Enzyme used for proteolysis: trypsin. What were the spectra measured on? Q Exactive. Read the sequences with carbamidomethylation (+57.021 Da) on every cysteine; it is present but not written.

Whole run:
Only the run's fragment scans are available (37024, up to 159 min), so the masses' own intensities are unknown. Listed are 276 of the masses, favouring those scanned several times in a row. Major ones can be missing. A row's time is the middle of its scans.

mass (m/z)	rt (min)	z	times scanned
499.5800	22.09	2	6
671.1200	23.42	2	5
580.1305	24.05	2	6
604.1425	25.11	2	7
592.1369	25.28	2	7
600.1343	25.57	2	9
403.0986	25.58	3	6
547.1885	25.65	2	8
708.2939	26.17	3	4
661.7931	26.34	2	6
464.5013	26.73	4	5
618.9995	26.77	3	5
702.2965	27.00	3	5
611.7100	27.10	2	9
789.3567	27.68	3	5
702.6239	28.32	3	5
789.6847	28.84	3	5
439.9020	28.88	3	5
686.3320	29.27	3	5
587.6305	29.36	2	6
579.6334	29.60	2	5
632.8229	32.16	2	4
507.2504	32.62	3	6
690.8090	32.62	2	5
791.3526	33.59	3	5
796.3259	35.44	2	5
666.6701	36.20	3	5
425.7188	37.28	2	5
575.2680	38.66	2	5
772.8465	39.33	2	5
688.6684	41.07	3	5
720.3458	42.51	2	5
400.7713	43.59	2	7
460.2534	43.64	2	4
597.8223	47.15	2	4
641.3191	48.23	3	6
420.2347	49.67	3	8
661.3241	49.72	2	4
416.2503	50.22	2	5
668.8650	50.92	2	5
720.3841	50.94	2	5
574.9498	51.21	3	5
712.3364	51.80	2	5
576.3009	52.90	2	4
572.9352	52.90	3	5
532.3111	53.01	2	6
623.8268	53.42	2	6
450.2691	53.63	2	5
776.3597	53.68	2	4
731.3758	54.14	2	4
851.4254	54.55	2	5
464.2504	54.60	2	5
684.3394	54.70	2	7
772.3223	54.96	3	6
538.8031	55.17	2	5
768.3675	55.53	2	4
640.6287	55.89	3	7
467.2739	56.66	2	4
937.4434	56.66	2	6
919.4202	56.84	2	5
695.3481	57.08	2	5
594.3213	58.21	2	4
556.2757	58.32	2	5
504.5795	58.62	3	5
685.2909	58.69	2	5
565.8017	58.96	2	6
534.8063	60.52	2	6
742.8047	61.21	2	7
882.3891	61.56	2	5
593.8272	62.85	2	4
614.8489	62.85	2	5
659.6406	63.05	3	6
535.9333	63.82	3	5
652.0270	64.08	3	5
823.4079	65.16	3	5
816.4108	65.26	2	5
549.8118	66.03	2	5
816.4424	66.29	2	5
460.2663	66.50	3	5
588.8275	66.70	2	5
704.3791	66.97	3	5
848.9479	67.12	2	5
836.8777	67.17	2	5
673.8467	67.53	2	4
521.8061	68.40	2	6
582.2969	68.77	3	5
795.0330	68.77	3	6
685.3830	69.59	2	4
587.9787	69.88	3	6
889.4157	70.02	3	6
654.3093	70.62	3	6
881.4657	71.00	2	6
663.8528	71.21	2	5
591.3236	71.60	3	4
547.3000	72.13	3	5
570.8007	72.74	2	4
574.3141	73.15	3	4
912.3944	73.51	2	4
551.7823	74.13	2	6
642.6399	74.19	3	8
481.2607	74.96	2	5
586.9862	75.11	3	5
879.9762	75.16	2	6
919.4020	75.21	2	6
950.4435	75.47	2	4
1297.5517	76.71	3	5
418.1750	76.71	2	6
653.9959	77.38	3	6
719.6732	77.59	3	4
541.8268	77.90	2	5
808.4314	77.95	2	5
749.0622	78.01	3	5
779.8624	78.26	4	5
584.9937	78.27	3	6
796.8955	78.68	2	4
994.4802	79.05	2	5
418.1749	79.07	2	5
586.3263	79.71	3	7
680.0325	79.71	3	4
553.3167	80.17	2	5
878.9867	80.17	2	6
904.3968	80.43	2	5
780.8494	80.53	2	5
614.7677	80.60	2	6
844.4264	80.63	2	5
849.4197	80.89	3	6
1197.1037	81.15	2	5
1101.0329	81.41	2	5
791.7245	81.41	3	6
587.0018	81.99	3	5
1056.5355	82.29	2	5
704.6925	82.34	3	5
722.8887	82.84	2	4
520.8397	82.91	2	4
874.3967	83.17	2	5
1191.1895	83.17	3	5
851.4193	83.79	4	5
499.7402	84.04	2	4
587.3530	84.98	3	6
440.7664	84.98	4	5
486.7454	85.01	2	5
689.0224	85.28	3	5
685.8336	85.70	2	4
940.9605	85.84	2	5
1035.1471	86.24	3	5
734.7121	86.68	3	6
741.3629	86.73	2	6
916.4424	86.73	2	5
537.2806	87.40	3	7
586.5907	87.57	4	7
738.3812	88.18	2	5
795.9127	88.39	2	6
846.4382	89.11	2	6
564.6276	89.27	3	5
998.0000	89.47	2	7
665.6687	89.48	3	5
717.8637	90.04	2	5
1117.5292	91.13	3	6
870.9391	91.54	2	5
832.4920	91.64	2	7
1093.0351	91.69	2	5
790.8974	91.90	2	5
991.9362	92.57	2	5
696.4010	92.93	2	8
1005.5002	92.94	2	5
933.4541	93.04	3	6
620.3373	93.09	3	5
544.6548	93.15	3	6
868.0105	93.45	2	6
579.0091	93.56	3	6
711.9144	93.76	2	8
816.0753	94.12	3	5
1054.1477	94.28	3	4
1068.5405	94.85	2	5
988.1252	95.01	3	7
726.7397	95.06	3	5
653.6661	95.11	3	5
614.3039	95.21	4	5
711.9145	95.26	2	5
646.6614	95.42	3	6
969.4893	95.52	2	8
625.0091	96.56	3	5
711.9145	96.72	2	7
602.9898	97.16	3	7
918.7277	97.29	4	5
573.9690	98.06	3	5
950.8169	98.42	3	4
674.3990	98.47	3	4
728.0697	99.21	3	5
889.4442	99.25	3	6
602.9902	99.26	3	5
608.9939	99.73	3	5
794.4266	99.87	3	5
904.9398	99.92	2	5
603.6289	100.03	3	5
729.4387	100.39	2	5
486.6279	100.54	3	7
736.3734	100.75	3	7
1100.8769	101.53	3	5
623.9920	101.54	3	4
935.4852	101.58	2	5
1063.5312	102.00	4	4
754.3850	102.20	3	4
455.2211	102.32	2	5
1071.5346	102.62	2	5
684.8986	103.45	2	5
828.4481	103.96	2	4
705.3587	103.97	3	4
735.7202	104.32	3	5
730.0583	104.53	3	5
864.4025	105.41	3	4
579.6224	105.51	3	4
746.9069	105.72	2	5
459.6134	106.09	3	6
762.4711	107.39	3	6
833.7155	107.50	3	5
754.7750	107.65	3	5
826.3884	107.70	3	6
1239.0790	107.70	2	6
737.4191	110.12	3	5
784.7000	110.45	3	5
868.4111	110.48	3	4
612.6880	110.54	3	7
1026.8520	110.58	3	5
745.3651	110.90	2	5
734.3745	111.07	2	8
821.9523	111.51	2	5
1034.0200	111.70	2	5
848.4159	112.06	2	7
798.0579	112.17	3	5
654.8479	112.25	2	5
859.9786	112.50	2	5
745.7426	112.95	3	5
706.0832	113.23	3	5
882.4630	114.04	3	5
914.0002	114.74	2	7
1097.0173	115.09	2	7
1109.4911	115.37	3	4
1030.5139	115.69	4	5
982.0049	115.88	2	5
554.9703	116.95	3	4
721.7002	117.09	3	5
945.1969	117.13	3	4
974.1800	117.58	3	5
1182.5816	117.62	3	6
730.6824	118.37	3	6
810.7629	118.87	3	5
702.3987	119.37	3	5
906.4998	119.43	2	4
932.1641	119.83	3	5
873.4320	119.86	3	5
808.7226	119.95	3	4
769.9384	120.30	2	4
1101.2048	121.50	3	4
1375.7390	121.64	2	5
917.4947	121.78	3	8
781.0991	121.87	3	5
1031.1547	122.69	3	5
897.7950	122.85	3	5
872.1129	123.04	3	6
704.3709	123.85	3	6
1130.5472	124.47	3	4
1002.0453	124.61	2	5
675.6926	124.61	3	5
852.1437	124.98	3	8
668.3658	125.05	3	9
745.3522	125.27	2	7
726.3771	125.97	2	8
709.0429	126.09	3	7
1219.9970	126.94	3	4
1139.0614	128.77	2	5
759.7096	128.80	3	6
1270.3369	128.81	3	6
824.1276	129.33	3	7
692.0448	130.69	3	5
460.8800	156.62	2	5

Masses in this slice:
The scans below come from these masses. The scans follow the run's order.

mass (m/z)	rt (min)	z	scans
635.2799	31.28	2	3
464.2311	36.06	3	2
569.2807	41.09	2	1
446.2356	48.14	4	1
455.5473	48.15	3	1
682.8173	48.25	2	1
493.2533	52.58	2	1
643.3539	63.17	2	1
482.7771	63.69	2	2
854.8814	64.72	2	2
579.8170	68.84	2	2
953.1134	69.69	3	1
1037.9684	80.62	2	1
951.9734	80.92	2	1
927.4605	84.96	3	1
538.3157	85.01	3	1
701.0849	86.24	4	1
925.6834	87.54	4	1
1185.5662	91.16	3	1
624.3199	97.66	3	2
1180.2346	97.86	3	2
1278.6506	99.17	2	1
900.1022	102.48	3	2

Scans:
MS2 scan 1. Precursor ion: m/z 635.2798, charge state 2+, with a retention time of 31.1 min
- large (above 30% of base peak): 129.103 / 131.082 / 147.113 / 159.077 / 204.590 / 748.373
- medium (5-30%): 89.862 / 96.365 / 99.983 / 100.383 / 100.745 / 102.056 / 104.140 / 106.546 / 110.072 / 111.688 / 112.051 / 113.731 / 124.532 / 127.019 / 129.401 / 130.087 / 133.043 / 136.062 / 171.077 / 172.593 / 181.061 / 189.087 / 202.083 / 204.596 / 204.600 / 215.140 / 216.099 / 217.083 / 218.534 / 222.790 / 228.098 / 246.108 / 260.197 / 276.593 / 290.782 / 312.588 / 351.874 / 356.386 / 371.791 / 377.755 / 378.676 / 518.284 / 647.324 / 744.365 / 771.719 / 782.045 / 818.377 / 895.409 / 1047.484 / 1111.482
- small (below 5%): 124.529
Peak assignments: none
Plausible peptides: no confident match

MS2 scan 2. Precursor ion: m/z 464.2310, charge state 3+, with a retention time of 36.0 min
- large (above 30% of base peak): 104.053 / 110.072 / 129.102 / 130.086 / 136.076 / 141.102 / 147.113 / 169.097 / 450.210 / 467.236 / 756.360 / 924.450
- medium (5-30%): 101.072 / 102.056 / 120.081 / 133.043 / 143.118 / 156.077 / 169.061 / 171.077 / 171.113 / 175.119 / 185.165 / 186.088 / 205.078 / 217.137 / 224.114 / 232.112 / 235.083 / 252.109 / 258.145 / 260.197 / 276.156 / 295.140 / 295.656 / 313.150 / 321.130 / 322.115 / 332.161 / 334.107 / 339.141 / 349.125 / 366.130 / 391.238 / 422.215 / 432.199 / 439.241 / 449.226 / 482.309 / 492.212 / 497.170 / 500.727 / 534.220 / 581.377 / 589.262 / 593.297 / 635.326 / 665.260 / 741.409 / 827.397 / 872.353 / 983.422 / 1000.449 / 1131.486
Peak assignments:
147.113  y1
260.197  y2
391.238  y3
593.297  y5
756.360  y6
827.397  y7
924.450  y8
467.236  b4
635.326  b6
1000.449  b9
500.727  b9^2+
1131.486  b10
129.102  y1-H2O
130.086  y1-NH3
313.150  b3-NH3
449.226  b4-H2O
450.210  b4-NH3
983.422  b9-NH3
492.212  b9-NH3^2+
439.241  a4
141.102  internal-PA-CO
169.097  internal-PA
224.114  internal-NH-CO
252.109  internal-NH
321.130  internal-SNH-H2O
332.161  internal-PAY
334.107  internal-SDM
339.141  internal-SNH
366.130  internal-YSD
497.170  internal-YSDM
534.220  internal-PAYSD
665.260  internal-PAYSDM
104.053  immonium M
110.072  immonium H
136.076  immonium Y
Plausible peptides:
* KSNHPAYSDMIK	confident, 99%

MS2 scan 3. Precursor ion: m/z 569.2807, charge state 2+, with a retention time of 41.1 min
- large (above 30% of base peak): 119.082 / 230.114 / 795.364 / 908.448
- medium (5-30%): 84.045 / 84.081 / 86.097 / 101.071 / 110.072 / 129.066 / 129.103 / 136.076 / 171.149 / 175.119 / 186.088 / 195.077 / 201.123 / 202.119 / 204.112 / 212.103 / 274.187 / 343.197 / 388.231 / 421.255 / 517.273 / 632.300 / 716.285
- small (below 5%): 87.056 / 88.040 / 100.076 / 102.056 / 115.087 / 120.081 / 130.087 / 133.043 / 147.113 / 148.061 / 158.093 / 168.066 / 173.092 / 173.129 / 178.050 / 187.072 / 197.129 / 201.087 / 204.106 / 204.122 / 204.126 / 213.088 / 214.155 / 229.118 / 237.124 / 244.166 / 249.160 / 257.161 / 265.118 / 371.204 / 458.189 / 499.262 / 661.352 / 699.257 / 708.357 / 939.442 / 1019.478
Peak assignments:
175.119  y1
274.187  y2
388.231  y3
517.273  y4
632.300  y5
795.364  y6
908.448  y7
230.114  b2
343.197  b3
158.093  y1-NH3
257.161  y2-NH3
371.204  y3-NH3
499.262  y4-H2O
1019.478  y8-NH3
212.103  b2-H2O
213.088  b2-NH3
202.119  a2
458.189  internal-DENV
84.045  immonium E-H2O
86.097  immonium L/I
87.056  immonium N
88.040  immonium D
101.071  immonium Q
102.056  immonium E
136.076  immonium Y
Plausible peptides:
* TQLYDENVR	confident, 99%

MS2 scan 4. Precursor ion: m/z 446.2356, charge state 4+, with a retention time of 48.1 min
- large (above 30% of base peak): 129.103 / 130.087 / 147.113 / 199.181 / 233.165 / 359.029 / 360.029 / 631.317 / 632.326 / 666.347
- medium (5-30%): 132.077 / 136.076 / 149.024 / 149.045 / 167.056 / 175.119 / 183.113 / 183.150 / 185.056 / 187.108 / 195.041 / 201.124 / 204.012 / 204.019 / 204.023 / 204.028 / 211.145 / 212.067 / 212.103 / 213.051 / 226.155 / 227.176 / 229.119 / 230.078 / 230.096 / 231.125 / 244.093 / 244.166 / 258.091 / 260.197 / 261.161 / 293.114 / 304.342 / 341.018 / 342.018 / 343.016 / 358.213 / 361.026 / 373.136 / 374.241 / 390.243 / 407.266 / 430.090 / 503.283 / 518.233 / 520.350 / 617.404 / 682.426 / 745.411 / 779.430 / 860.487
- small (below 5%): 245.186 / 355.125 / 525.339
Peak assignments:
147.113  y1
260.197  y2
407.266  y3
520.350  y4
617.404  y5
860.487  y7
229.119  b2
129.103  y1-H2O
130.087  y1-NH3
390.243  y3-NH3
201.124  a2
Plausible peptides:
* LDNQEGKHENPLFLK	confident, 99%

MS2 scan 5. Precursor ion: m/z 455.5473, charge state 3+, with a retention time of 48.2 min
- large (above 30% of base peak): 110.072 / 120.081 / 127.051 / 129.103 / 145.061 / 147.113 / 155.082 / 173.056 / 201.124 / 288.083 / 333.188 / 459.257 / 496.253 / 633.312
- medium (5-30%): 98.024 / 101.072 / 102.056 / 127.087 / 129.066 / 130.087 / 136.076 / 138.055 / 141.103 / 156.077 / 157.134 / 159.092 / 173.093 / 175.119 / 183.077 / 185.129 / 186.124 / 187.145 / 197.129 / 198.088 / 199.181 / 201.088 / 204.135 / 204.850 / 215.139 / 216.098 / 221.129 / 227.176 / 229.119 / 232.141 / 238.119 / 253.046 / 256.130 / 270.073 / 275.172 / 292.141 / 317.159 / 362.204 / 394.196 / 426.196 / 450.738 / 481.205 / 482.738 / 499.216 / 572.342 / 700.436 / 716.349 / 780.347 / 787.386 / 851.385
Peak assignments:
175.119  y1
232.141  y2
333.188  y3
496.253  y4
633.312  y5
317.159  y5^2+
780.347  y6
851.385  y7
426.196  y7^2+
482.738  y8^2+
173.056  b2
288.083  b3
716.349  y6-CH4SO
787.386  y7-CH4SO
394.196  y7-CH4SO^2+
450.738  y8-CH4SO^2+
270.073  b3-H2O
145.061  a2
110.072  immonium H
136.076  immonium Y
Plausible peptides:
* DGDLLAM[Oxidation]HYTGR	confident, 99%
Another precursor seems to contribute: EATNTFKLPSAGK, charge 3, m/z 455.25; its peaks: y1 147.113, b2 201.088, y2 204.135, y3 275.172, y4 362.204, y5 459.257, y6 572.342, y7 700.436

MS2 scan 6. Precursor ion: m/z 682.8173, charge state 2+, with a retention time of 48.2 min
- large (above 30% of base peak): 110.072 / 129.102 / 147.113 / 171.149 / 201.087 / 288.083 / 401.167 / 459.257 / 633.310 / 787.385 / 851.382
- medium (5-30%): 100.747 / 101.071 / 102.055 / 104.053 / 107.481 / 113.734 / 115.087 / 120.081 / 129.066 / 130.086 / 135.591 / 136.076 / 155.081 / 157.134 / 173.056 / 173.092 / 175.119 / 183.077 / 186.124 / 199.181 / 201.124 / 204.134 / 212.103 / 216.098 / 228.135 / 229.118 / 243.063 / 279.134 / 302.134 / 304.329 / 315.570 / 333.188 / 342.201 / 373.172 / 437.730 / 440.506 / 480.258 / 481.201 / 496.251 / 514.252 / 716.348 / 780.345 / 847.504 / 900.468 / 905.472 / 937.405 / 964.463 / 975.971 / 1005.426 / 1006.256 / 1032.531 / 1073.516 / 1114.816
The same neutral mass as scan 5, in a different charge state and at about the same time. Shared peaks include that scan's b2, b3, y1, y3, y4, y5, y6 and y7.
Peak assignments:
175.119  y1
333.188  y3
496.251  y4
633.310  y5
780.345  y6
851.382  y7
964.463  y8
173.056  b2
288.083  b3
401.167  b4
514.252  b5
716.348  y6-CH4SO
787.385  y7-CH4SO
900.468  y8-CH4SO
373.172  a4
342.201  internal-DLL
104.053  immonium M
110.072  immonium H
136.076  immonium Y
Plausible peptides:
* DGDLLAM[Oxidation]HYTGR	confident, 99%

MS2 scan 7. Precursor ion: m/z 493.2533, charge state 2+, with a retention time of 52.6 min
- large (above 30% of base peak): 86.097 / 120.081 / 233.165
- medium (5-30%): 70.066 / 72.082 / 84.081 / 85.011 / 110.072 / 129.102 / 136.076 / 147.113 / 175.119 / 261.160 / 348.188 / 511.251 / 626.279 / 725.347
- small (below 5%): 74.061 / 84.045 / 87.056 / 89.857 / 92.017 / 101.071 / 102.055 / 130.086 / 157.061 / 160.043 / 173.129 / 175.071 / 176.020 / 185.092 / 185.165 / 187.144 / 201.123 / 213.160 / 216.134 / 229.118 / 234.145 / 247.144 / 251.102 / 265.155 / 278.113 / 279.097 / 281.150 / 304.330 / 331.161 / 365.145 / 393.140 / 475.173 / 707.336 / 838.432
Peak assignments:
147.113  y1
234.145  y2
348.188  y3
511.251  y4
626.279  y5
725.347  y6
838.432  y7
261.160  b2
129.102  y1-H2O
130.086  y1-NH3
216.134  y2-H2O
331.161  y3-NH3
707.336  y6-H2O
233.165  a2
185.165  internal-LV-CO
213.160  internal-LV
251.102  internal-DY-CO
278.113  internal-YN
279.097  internal-DY
365.145  internal-YNS
393.140  internal-DYN
72.082  immonium V
84.081  immonium K-NH3
86.097  immonium L/I
87.056  immonium N
120.081  immonium F
136.076  immonium Y
Plausible peptides:
* FLVDYNSK	confident, 99%

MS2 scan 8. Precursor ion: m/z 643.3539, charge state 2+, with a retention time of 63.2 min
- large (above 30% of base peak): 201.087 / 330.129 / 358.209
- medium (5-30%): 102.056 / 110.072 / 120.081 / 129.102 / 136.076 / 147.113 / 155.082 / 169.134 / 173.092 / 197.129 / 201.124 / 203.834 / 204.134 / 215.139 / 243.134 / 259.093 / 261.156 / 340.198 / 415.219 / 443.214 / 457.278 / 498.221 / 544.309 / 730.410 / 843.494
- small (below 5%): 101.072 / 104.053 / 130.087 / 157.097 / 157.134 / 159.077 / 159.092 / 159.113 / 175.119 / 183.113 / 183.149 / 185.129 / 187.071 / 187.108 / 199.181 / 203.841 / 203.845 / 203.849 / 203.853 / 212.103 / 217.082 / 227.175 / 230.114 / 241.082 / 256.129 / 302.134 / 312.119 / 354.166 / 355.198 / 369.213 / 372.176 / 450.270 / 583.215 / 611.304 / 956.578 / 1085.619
Peak assignments:
147.113  y1
204.134  y2
261.156  y3
358.209  y4
457.278  y5
544.309  y6
730.410  y8
843.494  y9
956.578  y10
1085.619  y11
201.087  b2
330.129  b3
443.214  b4
129.102  y1-H2O
130.087  y1-NH3
187.108  y2-NH3
340.198  y4-H2O
312.119  b3-H2O
173.092  a2
302.134  a3
415.219  a4
155.082  internal-PG
169.134  internal-VP-CO
183.113  internal-LS-H2O
197.129  internal-VP
199.181  internal-IL-CO
201.124  internal-LS
212.103  internal-PGG
215.139  internal-EI-CO
227.175  internal-IL
241.082  internal-EE-H2O
243.134  internal-EI
259.093  internal-EE
354.166  internal-EEI-H2O
372.176  internal-EEI
102.056  immonium E
Plausible peptides:
* AEEILSVSVPGGK	confident, 99%

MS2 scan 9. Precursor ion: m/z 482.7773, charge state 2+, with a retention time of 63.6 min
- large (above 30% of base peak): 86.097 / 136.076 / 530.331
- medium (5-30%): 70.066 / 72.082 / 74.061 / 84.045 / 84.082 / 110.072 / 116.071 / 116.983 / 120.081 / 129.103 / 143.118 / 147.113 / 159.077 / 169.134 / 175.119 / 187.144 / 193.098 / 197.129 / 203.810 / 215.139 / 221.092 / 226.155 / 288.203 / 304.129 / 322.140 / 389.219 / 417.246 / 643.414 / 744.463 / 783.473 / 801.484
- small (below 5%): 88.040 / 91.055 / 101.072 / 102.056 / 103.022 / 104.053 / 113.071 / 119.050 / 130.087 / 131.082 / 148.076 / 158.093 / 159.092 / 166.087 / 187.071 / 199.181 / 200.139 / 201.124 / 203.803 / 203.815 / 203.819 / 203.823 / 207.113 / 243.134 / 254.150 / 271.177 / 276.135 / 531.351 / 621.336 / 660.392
Peak assignments:
175.119  y1
288.203  y2
417.246  y3
530.331  y4
643.414  y5
744.463  y6
801.484  y7
221.092  b2
322.140  b3
158.093  y1-NH3
271.177  y2-NH3
783.473  y7-H2O
304.129  b3-H2O
193.098  a2
131.082  internal-GT-CO
159.077  internal-GT
187.144  internal-TI-CO
197.129  internal-TI-H2O
215.139  internal-TI
243.134  internal-LE
74.061  immonium T
84.045  immonium E-H2O
86.097  immonium L/I
102.056  immonium E
136.076  immonium Y
Plausible peptides:
* YGTILEIR	confident, 99%

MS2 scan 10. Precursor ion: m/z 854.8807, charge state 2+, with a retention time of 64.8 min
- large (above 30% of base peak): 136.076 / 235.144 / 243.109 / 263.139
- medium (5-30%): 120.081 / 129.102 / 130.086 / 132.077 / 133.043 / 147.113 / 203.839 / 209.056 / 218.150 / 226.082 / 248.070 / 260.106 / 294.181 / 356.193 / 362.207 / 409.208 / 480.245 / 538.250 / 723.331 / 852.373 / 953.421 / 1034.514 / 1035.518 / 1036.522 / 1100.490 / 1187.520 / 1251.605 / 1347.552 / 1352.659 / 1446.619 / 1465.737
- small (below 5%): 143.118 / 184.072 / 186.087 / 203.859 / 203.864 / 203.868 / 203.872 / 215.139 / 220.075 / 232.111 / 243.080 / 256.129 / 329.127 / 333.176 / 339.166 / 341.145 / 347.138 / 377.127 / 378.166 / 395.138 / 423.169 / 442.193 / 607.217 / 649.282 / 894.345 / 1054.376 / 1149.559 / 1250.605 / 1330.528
Peak assignments: none
Plausible peptides: unidentified

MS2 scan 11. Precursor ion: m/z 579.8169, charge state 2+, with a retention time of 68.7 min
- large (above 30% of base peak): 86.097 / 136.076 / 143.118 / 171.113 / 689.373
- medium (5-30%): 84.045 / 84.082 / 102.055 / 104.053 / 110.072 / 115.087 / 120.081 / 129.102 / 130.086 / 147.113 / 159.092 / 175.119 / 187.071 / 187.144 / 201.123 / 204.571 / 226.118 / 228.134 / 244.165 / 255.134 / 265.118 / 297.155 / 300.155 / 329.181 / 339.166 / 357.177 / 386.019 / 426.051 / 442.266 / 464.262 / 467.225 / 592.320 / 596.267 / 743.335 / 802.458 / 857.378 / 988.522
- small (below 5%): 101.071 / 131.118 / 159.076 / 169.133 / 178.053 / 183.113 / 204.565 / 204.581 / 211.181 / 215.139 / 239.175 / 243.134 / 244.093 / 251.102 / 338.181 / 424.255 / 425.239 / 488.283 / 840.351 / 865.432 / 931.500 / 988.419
Peak assignments:
175.119  y1
464.262  y4
592.320  y5
689.373  y6
802.458  y7
931.500  y8
988.522  y9
171.113  b2
228.134  b3
357.177  b4
339.166  b4-H2O
143.118  a2
329.181  a4
159.076  internal-GE-CO
187.071  internal-GE
215.139  internal-EL-CO
226.118  internal-PQ
243.134  internal-EL
297.155  internal-PQA
300.155  internal-LGE
84.045  immonium E-H2O
86.097  immonium L/I
101.071  immonium Q
102.055  immonium E
120.081  immonium F
Plausible peptides:
* GLGELPQAFAR	confident, 99%

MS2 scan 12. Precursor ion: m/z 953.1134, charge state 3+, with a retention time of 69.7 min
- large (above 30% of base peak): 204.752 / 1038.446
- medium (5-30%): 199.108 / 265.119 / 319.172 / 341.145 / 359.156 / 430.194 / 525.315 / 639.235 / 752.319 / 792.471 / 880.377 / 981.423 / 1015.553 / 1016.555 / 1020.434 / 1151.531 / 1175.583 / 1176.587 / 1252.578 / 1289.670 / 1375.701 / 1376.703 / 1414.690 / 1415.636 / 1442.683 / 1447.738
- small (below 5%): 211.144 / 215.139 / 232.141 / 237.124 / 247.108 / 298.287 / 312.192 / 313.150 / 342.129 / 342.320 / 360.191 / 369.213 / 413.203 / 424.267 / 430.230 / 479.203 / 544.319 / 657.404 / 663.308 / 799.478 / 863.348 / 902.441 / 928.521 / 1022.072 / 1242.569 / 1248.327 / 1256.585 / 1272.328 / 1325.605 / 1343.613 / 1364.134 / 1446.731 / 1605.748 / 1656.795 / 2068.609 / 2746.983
Peak assignments:
232.141  y2
319.172  y3
479.203  y4
639.235  y5
752.319  y6
880.377  y7
981.423  y8
1038.446  y9
1151.531  y10
1252.578  y11
1415.636  y12
199.108  b2
312.192  b3
369.213  b4
525.315  b5
792.471  b8
1256.585  b12
1343.613  b13
1442.683  b14
1605.748  b15
863.348  y7-NH3
1020.434  y9-H2O
1325.605  b13-H2O
663.308  b13-H2O^2+
1414.690  a14
211.144  internal-PL
215.139  internal-TI
237.124  internal-YT-CO
247.108  internal-YT-H2O
265.119  internal-YT
424.267  internal-PLGR
Plausible peptides:
* TPLGRPGLCCGSSVYTIGTQLCCSGR	confident, 99%

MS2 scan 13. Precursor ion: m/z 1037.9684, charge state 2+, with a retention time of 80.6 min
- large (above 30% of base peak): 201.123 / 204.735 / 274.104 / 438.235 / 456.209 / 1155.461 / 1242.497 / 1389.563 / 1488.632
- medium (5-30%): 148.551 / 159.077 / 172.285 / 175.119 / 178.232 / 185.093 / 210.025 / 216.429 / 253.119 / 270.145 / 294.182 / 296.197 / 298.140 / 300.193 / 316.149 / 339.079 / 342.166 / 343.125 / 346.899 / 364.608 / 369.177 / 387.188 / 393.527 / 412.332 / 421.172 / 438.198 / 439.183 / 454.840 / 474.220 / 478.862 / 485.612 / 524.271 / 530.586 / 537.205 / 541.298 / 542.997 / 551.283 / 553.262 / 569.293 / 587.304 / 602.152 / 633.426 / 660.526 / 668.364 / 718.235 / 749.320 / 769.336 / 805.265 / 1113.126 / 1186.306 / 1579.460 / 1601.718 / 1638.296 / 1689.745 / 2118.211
Peak assignments:
294.182  y2
438.235  y4
553.262  y5
769.336  y7
1155.461  y10
1242.497  y11
1389.563  y12
1488.632  y13
1601.718  y14
159.077  b2
274.104  b3
387.188  b4
474.220  b5
587.304  b6
369.177  b4-H2O
456.209  b5-H2O
569.293  b6-H2O
668.364  b7-H2O
185.093  internal-SP
201.123  internal-LS
298.140  internal-DLS-H2O
300.193  internal-SIV
316.149  internal-DLS
718.235  internal-PECSED
Plausible peptides:
* SADLSIVFSPECSEDGSFK	confident, 99%

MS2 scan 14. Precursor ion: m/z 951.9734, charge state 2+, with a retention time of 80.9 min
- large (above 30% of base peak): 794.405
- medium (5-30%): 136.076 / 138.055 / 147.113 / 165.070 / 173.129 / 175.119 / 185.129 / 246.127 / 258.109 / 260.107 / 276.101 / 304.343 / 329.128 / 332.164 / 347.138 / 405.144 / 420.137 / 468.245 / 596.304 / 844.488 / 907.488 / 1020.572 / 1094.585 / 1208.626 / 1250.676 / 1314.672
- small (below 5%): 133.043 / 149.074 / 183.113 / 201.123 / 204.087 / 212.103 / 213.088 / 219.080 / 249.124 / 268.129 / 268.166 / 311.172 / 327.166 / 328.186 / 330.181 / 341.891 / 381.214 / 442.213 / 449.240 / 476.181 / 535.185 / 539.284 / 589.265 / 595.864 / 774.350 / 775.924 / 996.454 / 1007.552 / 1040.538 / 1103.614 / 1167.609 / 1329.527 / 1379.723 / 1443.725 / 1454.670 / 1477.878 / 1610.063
Peak assignments:
147.113  y1
381.214  y3
468.245  y4
539.284  y5
596.304  y6
794.405  y8
907.488  y9
1020.572  y10
1167.609  y11
1314.672  y12
1443.725  y13
185.129  b2
332.164  b3
589.265  b5
996.454  b8
1103.614  y11-CH4SO
1250.676  y12-CH4SO
1379.723  y13-CH4SO
268.166  b3-CH4SO
442.213  b4-H2O
219.080  internal-AM[Oxidation]
258.109  internal-QE
276.101  internal-M[Oxidation]Q
327.166  internal-PTGA
347.138  internal-AM[Oxidation]Q
405.144  internal-M[Oxidation]QE
476.181  internal-AM[Oxidation]QE
Plausible peptides:
* LAM[Oxidation]QEFM[Oxidation]LLPTGASSFK	confident, 99%
Another precursor seems to contribute: MQCLPSTSHCWCVNSYGVELLGTR, charge 3, m/z 952.43; its peaks: y1 175.119, b2 260.107, b3 420.137, y8 844.488, y9 1007.552, y10 1094.585, y11 1208.626

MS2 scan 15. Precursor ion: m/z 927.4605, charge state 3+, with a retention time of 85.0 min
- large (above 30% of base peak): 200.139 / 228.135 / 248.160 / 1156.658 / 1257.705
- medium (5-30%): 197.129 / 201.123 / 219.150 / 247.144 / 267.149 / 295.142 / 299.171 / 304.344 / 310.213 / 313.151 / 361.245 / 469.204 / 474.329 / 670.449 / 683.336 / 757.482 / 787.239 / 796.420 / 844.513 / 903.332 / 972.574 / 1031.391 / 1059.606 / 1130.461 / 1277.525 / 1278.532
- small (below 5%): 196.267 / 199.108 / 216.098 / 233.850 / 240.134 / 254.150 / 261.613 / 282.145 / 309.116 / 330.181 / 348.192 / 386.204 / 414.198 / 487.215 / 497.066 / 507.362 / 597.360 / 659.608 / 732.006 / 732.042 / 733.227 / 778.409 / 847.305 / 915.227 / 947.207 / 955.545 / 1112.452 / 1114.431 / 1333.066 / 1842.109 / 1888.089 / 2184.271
Peak assignments:
248.160  y2
361.245  y3
474.329  y4
670.449  y6
757.482  y7
844.513  y8
972.574  y9
1059.606  y10
1156.658  y11
1257.705  y12
228.135  b2
299.171  b3
386.204  b4
1031.391  b10
1130.461  b11
1277.525  b12
955.545  y9-NH3
282.145  b3-NH3
1112.452  b11-H2O
200.139  a2
197.129  internal-PV
199.108  internal-TP
201.123  internal-VT
216.098  internal-SQ
219.150  internal-VF-CO
247.144  internal-VF
267.149  internal-FF-CO
295.142  internal-FF
310.213  internal-PVI
313.151  internal-PSQ
330.181  internal-FVT-H2O
348.192  internal-FVT
414.198  internal-TPSQ
487.215  internal-PSQSS
Plausible peptides:
* NIASGDDDENVFFVTPSQSSPVIITK	confident, 99%

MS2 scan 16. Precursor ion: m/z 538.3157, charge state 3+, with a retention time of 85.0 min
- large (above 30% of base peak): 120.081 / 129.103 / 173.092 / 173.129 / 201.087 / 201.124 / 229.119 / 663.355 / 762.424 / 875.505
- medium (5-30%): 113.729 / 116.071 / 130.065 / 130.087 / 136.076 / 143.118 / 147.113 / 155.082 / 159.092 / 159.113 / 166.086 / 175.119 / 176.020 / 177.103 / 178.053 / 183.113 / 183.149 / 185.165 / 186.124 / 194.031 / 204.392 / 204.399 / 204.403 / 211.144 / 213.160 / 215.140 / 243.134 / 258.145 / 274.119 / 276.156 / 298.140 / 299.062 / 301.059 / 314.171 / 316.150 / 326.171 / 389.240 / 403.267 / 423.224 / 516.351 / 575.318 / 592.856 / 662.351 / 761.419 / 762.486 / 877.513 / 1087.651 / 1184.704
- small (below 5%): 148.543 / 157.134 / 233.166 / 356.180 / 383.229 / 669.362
Peak assignments:
147.113  y1
403.267  y4
516.351  y5
762.486  y7
877.513  y8
1087.651  y10
1184.704  y11
592.856  y11^2+
229.119  b2
316.150  b3
129.103  y1-H2O
130.087  y1-NH3
298.140  b3-H2O
201.124  a2
326.171  internal-PID
423.224  internal-PPID
669.362  internal-PPIDFV
120.081  immonium F
Plausible peptides:
* IDSLPPIDFVLAGKK	confident, 99%

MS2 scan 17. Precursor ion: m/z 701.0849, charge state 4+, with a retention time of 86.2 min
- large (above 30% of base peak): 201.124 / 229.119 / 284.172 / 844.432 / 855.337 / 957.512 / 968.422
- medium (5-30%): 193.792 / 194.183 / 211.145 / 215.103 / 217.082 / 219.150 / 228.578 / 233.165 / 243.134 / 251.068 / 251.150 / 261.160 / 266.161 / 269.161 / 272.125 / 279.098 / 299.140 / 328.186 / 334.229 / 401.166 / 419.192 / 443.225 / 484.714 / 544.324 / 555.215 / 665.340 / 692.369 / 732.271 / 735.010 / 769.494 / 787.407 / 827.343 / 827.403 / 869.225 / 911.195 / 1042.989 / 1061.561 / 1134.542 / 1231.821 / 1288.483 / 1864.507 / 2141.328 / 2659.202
Peak assignments:
284.172  y2
544.324  y4
787.407  y6
844.432  y7
957.512  y8
217.082  b2
555.215  b5
855.337  b7
968.422  b8
484.714  b8^2+
266.161  y2-H2O
827.403  y7-NH3
827.343  a7
201.124  internal-DL-CO
229.119  internal-DL
233.165  internal-IF-CO
243.134  internal-EI
251.150  internal-HI
261.160  internal-IF
272.125  internal-VGD
401.166  internal-GDLD
419.192  internal-FVGD
Plausible peptides:
* DTSNHYHIFVGDLDTEIGNEFLHK	probable, 90%

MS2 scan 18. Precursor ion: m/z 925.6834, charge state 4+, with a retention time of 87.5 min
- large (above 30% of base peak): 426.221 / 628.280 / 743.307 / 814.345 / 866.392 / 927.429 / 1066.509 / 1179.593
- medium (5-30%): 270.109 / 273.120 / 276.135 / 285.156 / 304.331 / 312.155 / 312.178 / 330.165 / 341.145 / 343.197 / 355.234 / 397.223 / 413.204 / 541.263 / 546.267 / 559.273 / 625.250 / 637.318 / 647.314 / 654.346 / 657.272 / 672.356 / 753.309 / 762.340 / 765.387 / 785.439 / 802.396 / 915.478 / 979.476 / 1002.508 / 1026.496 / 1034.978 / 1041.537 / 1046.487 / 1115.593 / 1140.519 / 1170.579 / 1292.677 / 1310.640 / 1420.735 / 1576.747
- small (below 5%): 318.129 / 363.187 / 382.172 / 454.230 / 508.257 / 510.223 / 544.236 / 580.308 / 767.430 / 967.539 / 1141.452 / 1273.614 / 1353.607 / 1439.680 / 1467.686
Peak assignments:
312.178  y2
426.221  y3
628.280  y5
743.307  y6
814.345  y7
927.429  y8
1026.496  y9
1310.640  y12
1439.680  y13
1576.747  y14
1140.519  y21^2+
276.135  b3
647.314  b7
762.340  b8
1046.487  b11
1273.614  b13
270.109  internal-PDG
273.120  internal-GSQ
285.156  internal-QGV
341.145  internal-PDGA
Plausible peptides:
* AFGSQGVDIGNLNFPDGATFDHEGNLVLADSDNHR	probable, 90%

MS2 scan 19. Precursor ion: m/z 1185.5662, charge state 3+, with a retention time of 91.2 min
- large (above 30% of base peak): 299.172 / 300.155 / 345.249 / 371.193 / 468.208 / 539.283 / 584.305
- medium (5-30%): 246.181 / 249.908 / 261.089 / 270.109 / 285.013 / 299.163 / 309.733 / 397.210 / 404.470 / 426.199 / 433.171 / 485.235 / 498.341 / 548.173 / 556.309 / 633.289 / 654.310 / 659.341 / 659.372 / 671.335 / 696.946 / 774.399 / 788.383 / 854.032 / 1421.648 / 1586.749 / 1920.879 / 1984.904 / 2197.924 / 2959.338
Peak assignments:
246.181  y2
345.249  y3
659.372  y6
774.399  y7
300.155  b3
371.193  b4
485.235  b5
584.305  b6
671.335  b7
468.208  b5-NH3
654.310  b7-NH3
556.309  a6
270.109  internal-PGD
299.172  internal-LAN
433.171  internal-PGDY
659.341  internal-PGDYIL
Plausible peptides:
* ADLANVSPGDYILEINGYSAANM[Oxidation]THFDAQDVVK	probable, 90%

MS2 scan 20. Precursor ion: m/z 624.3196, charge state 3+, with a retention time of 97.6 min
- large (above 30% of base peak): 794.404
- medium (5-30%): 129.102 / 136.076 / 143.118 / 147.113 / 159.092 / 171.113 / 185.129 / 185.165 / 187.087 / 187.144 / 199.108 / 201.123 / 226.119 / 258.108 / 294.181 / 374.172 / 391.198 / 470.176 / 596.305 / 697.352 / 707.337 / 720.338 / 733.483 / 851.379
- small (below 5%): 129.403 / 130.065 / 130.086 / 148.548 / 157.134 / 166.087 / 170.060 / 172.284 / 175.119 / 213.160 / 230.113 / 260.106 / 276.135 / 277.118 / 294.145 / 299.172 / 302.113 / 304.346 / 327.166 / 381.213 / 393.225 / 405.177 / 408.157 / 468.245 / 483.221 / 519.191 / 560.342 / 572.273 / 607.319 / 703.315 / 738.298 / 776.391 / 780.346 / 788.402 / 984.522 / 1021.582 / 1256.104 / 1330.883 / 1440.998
Against scan 14, this peptide measures about 32.00 Da lighter. Shared peaks include scan 14's b2, y1, y3, y4, y6 and y8.
Peak assignments:
147.113  y1
294.181  y2
381.213  y3
468.245  y4
596.305  y6
697.352  y7
794.404  y8
185.129  b2
720.338  b6
851.379  b7
129.102  y1-H2O
130.086  y1-NH3
776.391  y8-H2O
703.315  b6-NH3
157.134  a2
230.113  internal-TGA
327.166  internal-PTGA
405.177  internal-QEF
408.157  internal-EFM
Plausible peptides:
* LAMQEFMLLPTGASSFK	confident, 99%

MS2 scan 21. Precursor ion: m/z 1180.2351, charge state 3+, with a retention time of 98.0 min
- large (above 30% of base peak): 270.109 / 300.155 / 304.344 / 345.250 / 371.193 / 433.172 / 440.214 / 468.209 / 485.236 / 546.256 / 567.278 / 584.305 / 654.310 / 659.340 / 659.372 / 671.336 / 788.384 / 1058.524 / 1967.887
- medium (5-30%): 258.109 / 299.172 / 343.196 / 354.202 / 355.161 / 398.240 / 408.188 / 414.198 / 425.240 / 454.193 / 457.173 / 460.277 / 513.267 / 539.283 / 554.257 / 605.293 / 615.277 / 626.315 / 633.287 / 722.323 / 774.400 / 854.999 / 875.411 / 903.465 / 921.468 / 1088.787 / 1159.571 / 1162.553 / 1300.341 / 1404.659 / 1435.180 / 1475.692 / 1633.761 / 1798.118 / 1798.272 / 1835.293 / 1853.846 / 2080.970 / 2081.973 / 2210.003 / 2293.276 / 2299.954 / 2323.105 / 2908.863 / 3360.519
Against scan 19, the neutral mass is about 15.99 Da lighter. Recurring here: scan 19's b3, b4, b5, b6, b7, y3, y6 and y7.
Peak assignments:
345.250  y3
460.277  y4
659.372  y6
774.400  y7
921.468  y8
1058.524  y9
1159.571  y10
1404.659  y12
1475.692  y13
1633.761  y15
1853.846  y17
1967.887  y18
2080.970  y19
2210.003  y20
2323.105  y21
300.155  b3
371.193  b4
485.236  b5
584.305  b6
671.336  b7
903.465  y8-H2O
468.209  b5-NH3
567.278  b6-NH3
654.310  b7-NH3
343.196  a4
270.109  internal-PGD
299.172  internal-LAN
398.240  internal-LANV
414.198  internal-DLAN
433.172  internal-PGDY
546.256  internal-PGDYI
659.340  internal-PGDYIL
2081.973  y19 M+1
Plausible peptides:
* ADLANVSPGDYILEINGYSAANMTHFDAQDVVK	confident, 99%

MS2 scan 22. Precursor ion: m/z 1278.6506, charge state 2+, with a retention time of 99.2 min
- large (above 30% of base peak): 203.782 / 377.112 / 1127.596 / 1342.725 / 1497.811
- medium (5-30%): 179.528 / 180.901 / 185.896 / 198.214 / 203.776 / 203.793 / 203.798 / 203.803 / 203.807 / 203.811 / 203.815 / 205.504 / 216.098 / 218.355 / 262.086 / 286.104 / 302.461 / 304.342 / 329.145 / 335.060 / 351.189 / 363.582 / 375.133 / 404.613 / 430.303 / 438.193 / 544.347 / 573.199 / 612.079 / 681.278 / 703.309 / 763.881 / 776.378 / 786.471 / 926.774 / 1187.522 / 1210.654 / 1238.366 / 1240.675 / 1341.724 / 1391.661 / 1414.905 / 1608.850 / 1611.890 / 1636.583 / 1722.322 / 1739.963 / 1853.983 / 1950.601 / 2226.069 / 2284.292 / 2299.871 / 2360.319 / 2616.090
Peak assignments:
430.303  y4
544.347  y5
786.471  y7
1127.596  y10
1240.675  y11
1341.724  y12
1497.811  y14
1853.983  y17
262.086  b2
377.112  b3
703.309  b6
1608.850  y15-NH3
573.199  b5-NH3
329.145  internal-DVN
375.133  internal-CDV
1342.725  y12 M+1
Plausible peptides:
* TCDVNLDIQGVTLPEDLENGLLK	probable, 90%

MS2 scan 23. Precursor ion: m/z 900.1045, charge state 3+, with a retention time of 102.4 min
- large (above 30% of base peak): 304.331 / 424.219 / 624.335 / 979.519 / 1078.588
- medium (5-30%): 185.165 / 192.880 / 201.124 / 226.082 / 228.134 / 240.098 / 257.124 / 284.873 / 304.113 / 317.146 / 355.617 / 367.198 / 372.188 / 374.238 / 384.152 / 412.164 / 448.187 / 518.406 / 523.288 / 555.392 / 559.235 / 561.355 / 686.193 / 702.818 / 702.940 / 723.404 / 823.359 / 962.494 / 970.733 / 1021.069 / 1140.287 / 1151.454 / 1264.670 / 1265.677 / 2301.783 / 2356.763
Peak assignments:
367.198  y3
424.219  y4
523.288  y5
624.335  y6
723.404  y7
979.519  y9
1078.588  y10
1264.670  y11
317.146  b4
448.187  b5
962.494  y9-NH3
201.124  internal-VT
228.134  internal-IN
257.124  internal-QQ
384.152  internal-PNGD
1265.677  y11 M+1
Plausible peptides:
* ASTGMFPNGDTINQWVQQVTVGGYK	probable, 90%

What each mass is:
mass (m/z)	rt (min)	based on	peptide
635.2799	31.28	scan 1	unlabelled
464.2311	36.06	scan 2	KSNHPAYSDMIK
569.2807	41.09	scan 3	TQLYDENVR
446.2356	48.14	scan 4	LDNQEGKHENPLFLK
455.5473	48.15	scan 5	DGDLLAM[Oxidation]HYTGR
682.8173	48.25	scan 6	DGDLLAM[Oxidation]HYTGR
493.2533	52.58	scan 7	FLVDYNSK
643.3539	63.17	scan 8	AEEILSVSVPGGK
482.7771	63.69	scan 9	YGTILEIR
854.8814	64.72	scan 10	unlabelled
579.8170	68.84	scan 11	GLGELPQAFAR
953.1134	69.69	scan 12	TPLGRPGLCCGSSVYTIGTQLCCSGR
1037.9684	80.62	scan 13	SADLSIVFSPECSEDGSFK
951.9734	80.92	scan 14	LAM[Oxidation]QEFM[Oxidation]LLPTGASSFK
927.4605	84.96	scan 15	NIASGDDDENVFFVTPSQSSPVIITK
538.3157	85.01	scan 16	IDSLPPIDFVLAGKK
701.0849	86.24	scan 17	DTSNHYHIFVGDLDTEIGNEFLHK
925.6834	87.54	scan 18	AFGSQGVDIGNLNFPDGATFDHEGNLVLADSDNHR
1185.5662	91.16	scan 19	ADLANVSPGDYILEINGYSAANM[Oxidation]THFDAQDVVK
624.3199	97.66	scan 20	LAMQEFMLLPTGASSFK
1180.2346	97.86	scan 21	ADLANVSPGDYILEINGYSAANMTHFDAQDVVK
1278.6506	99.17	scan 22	TCDVNLDIQGVTLPEDLENGLLK
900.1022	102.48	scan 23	ASTGMFPNGDTINQWVQQVTVGGYK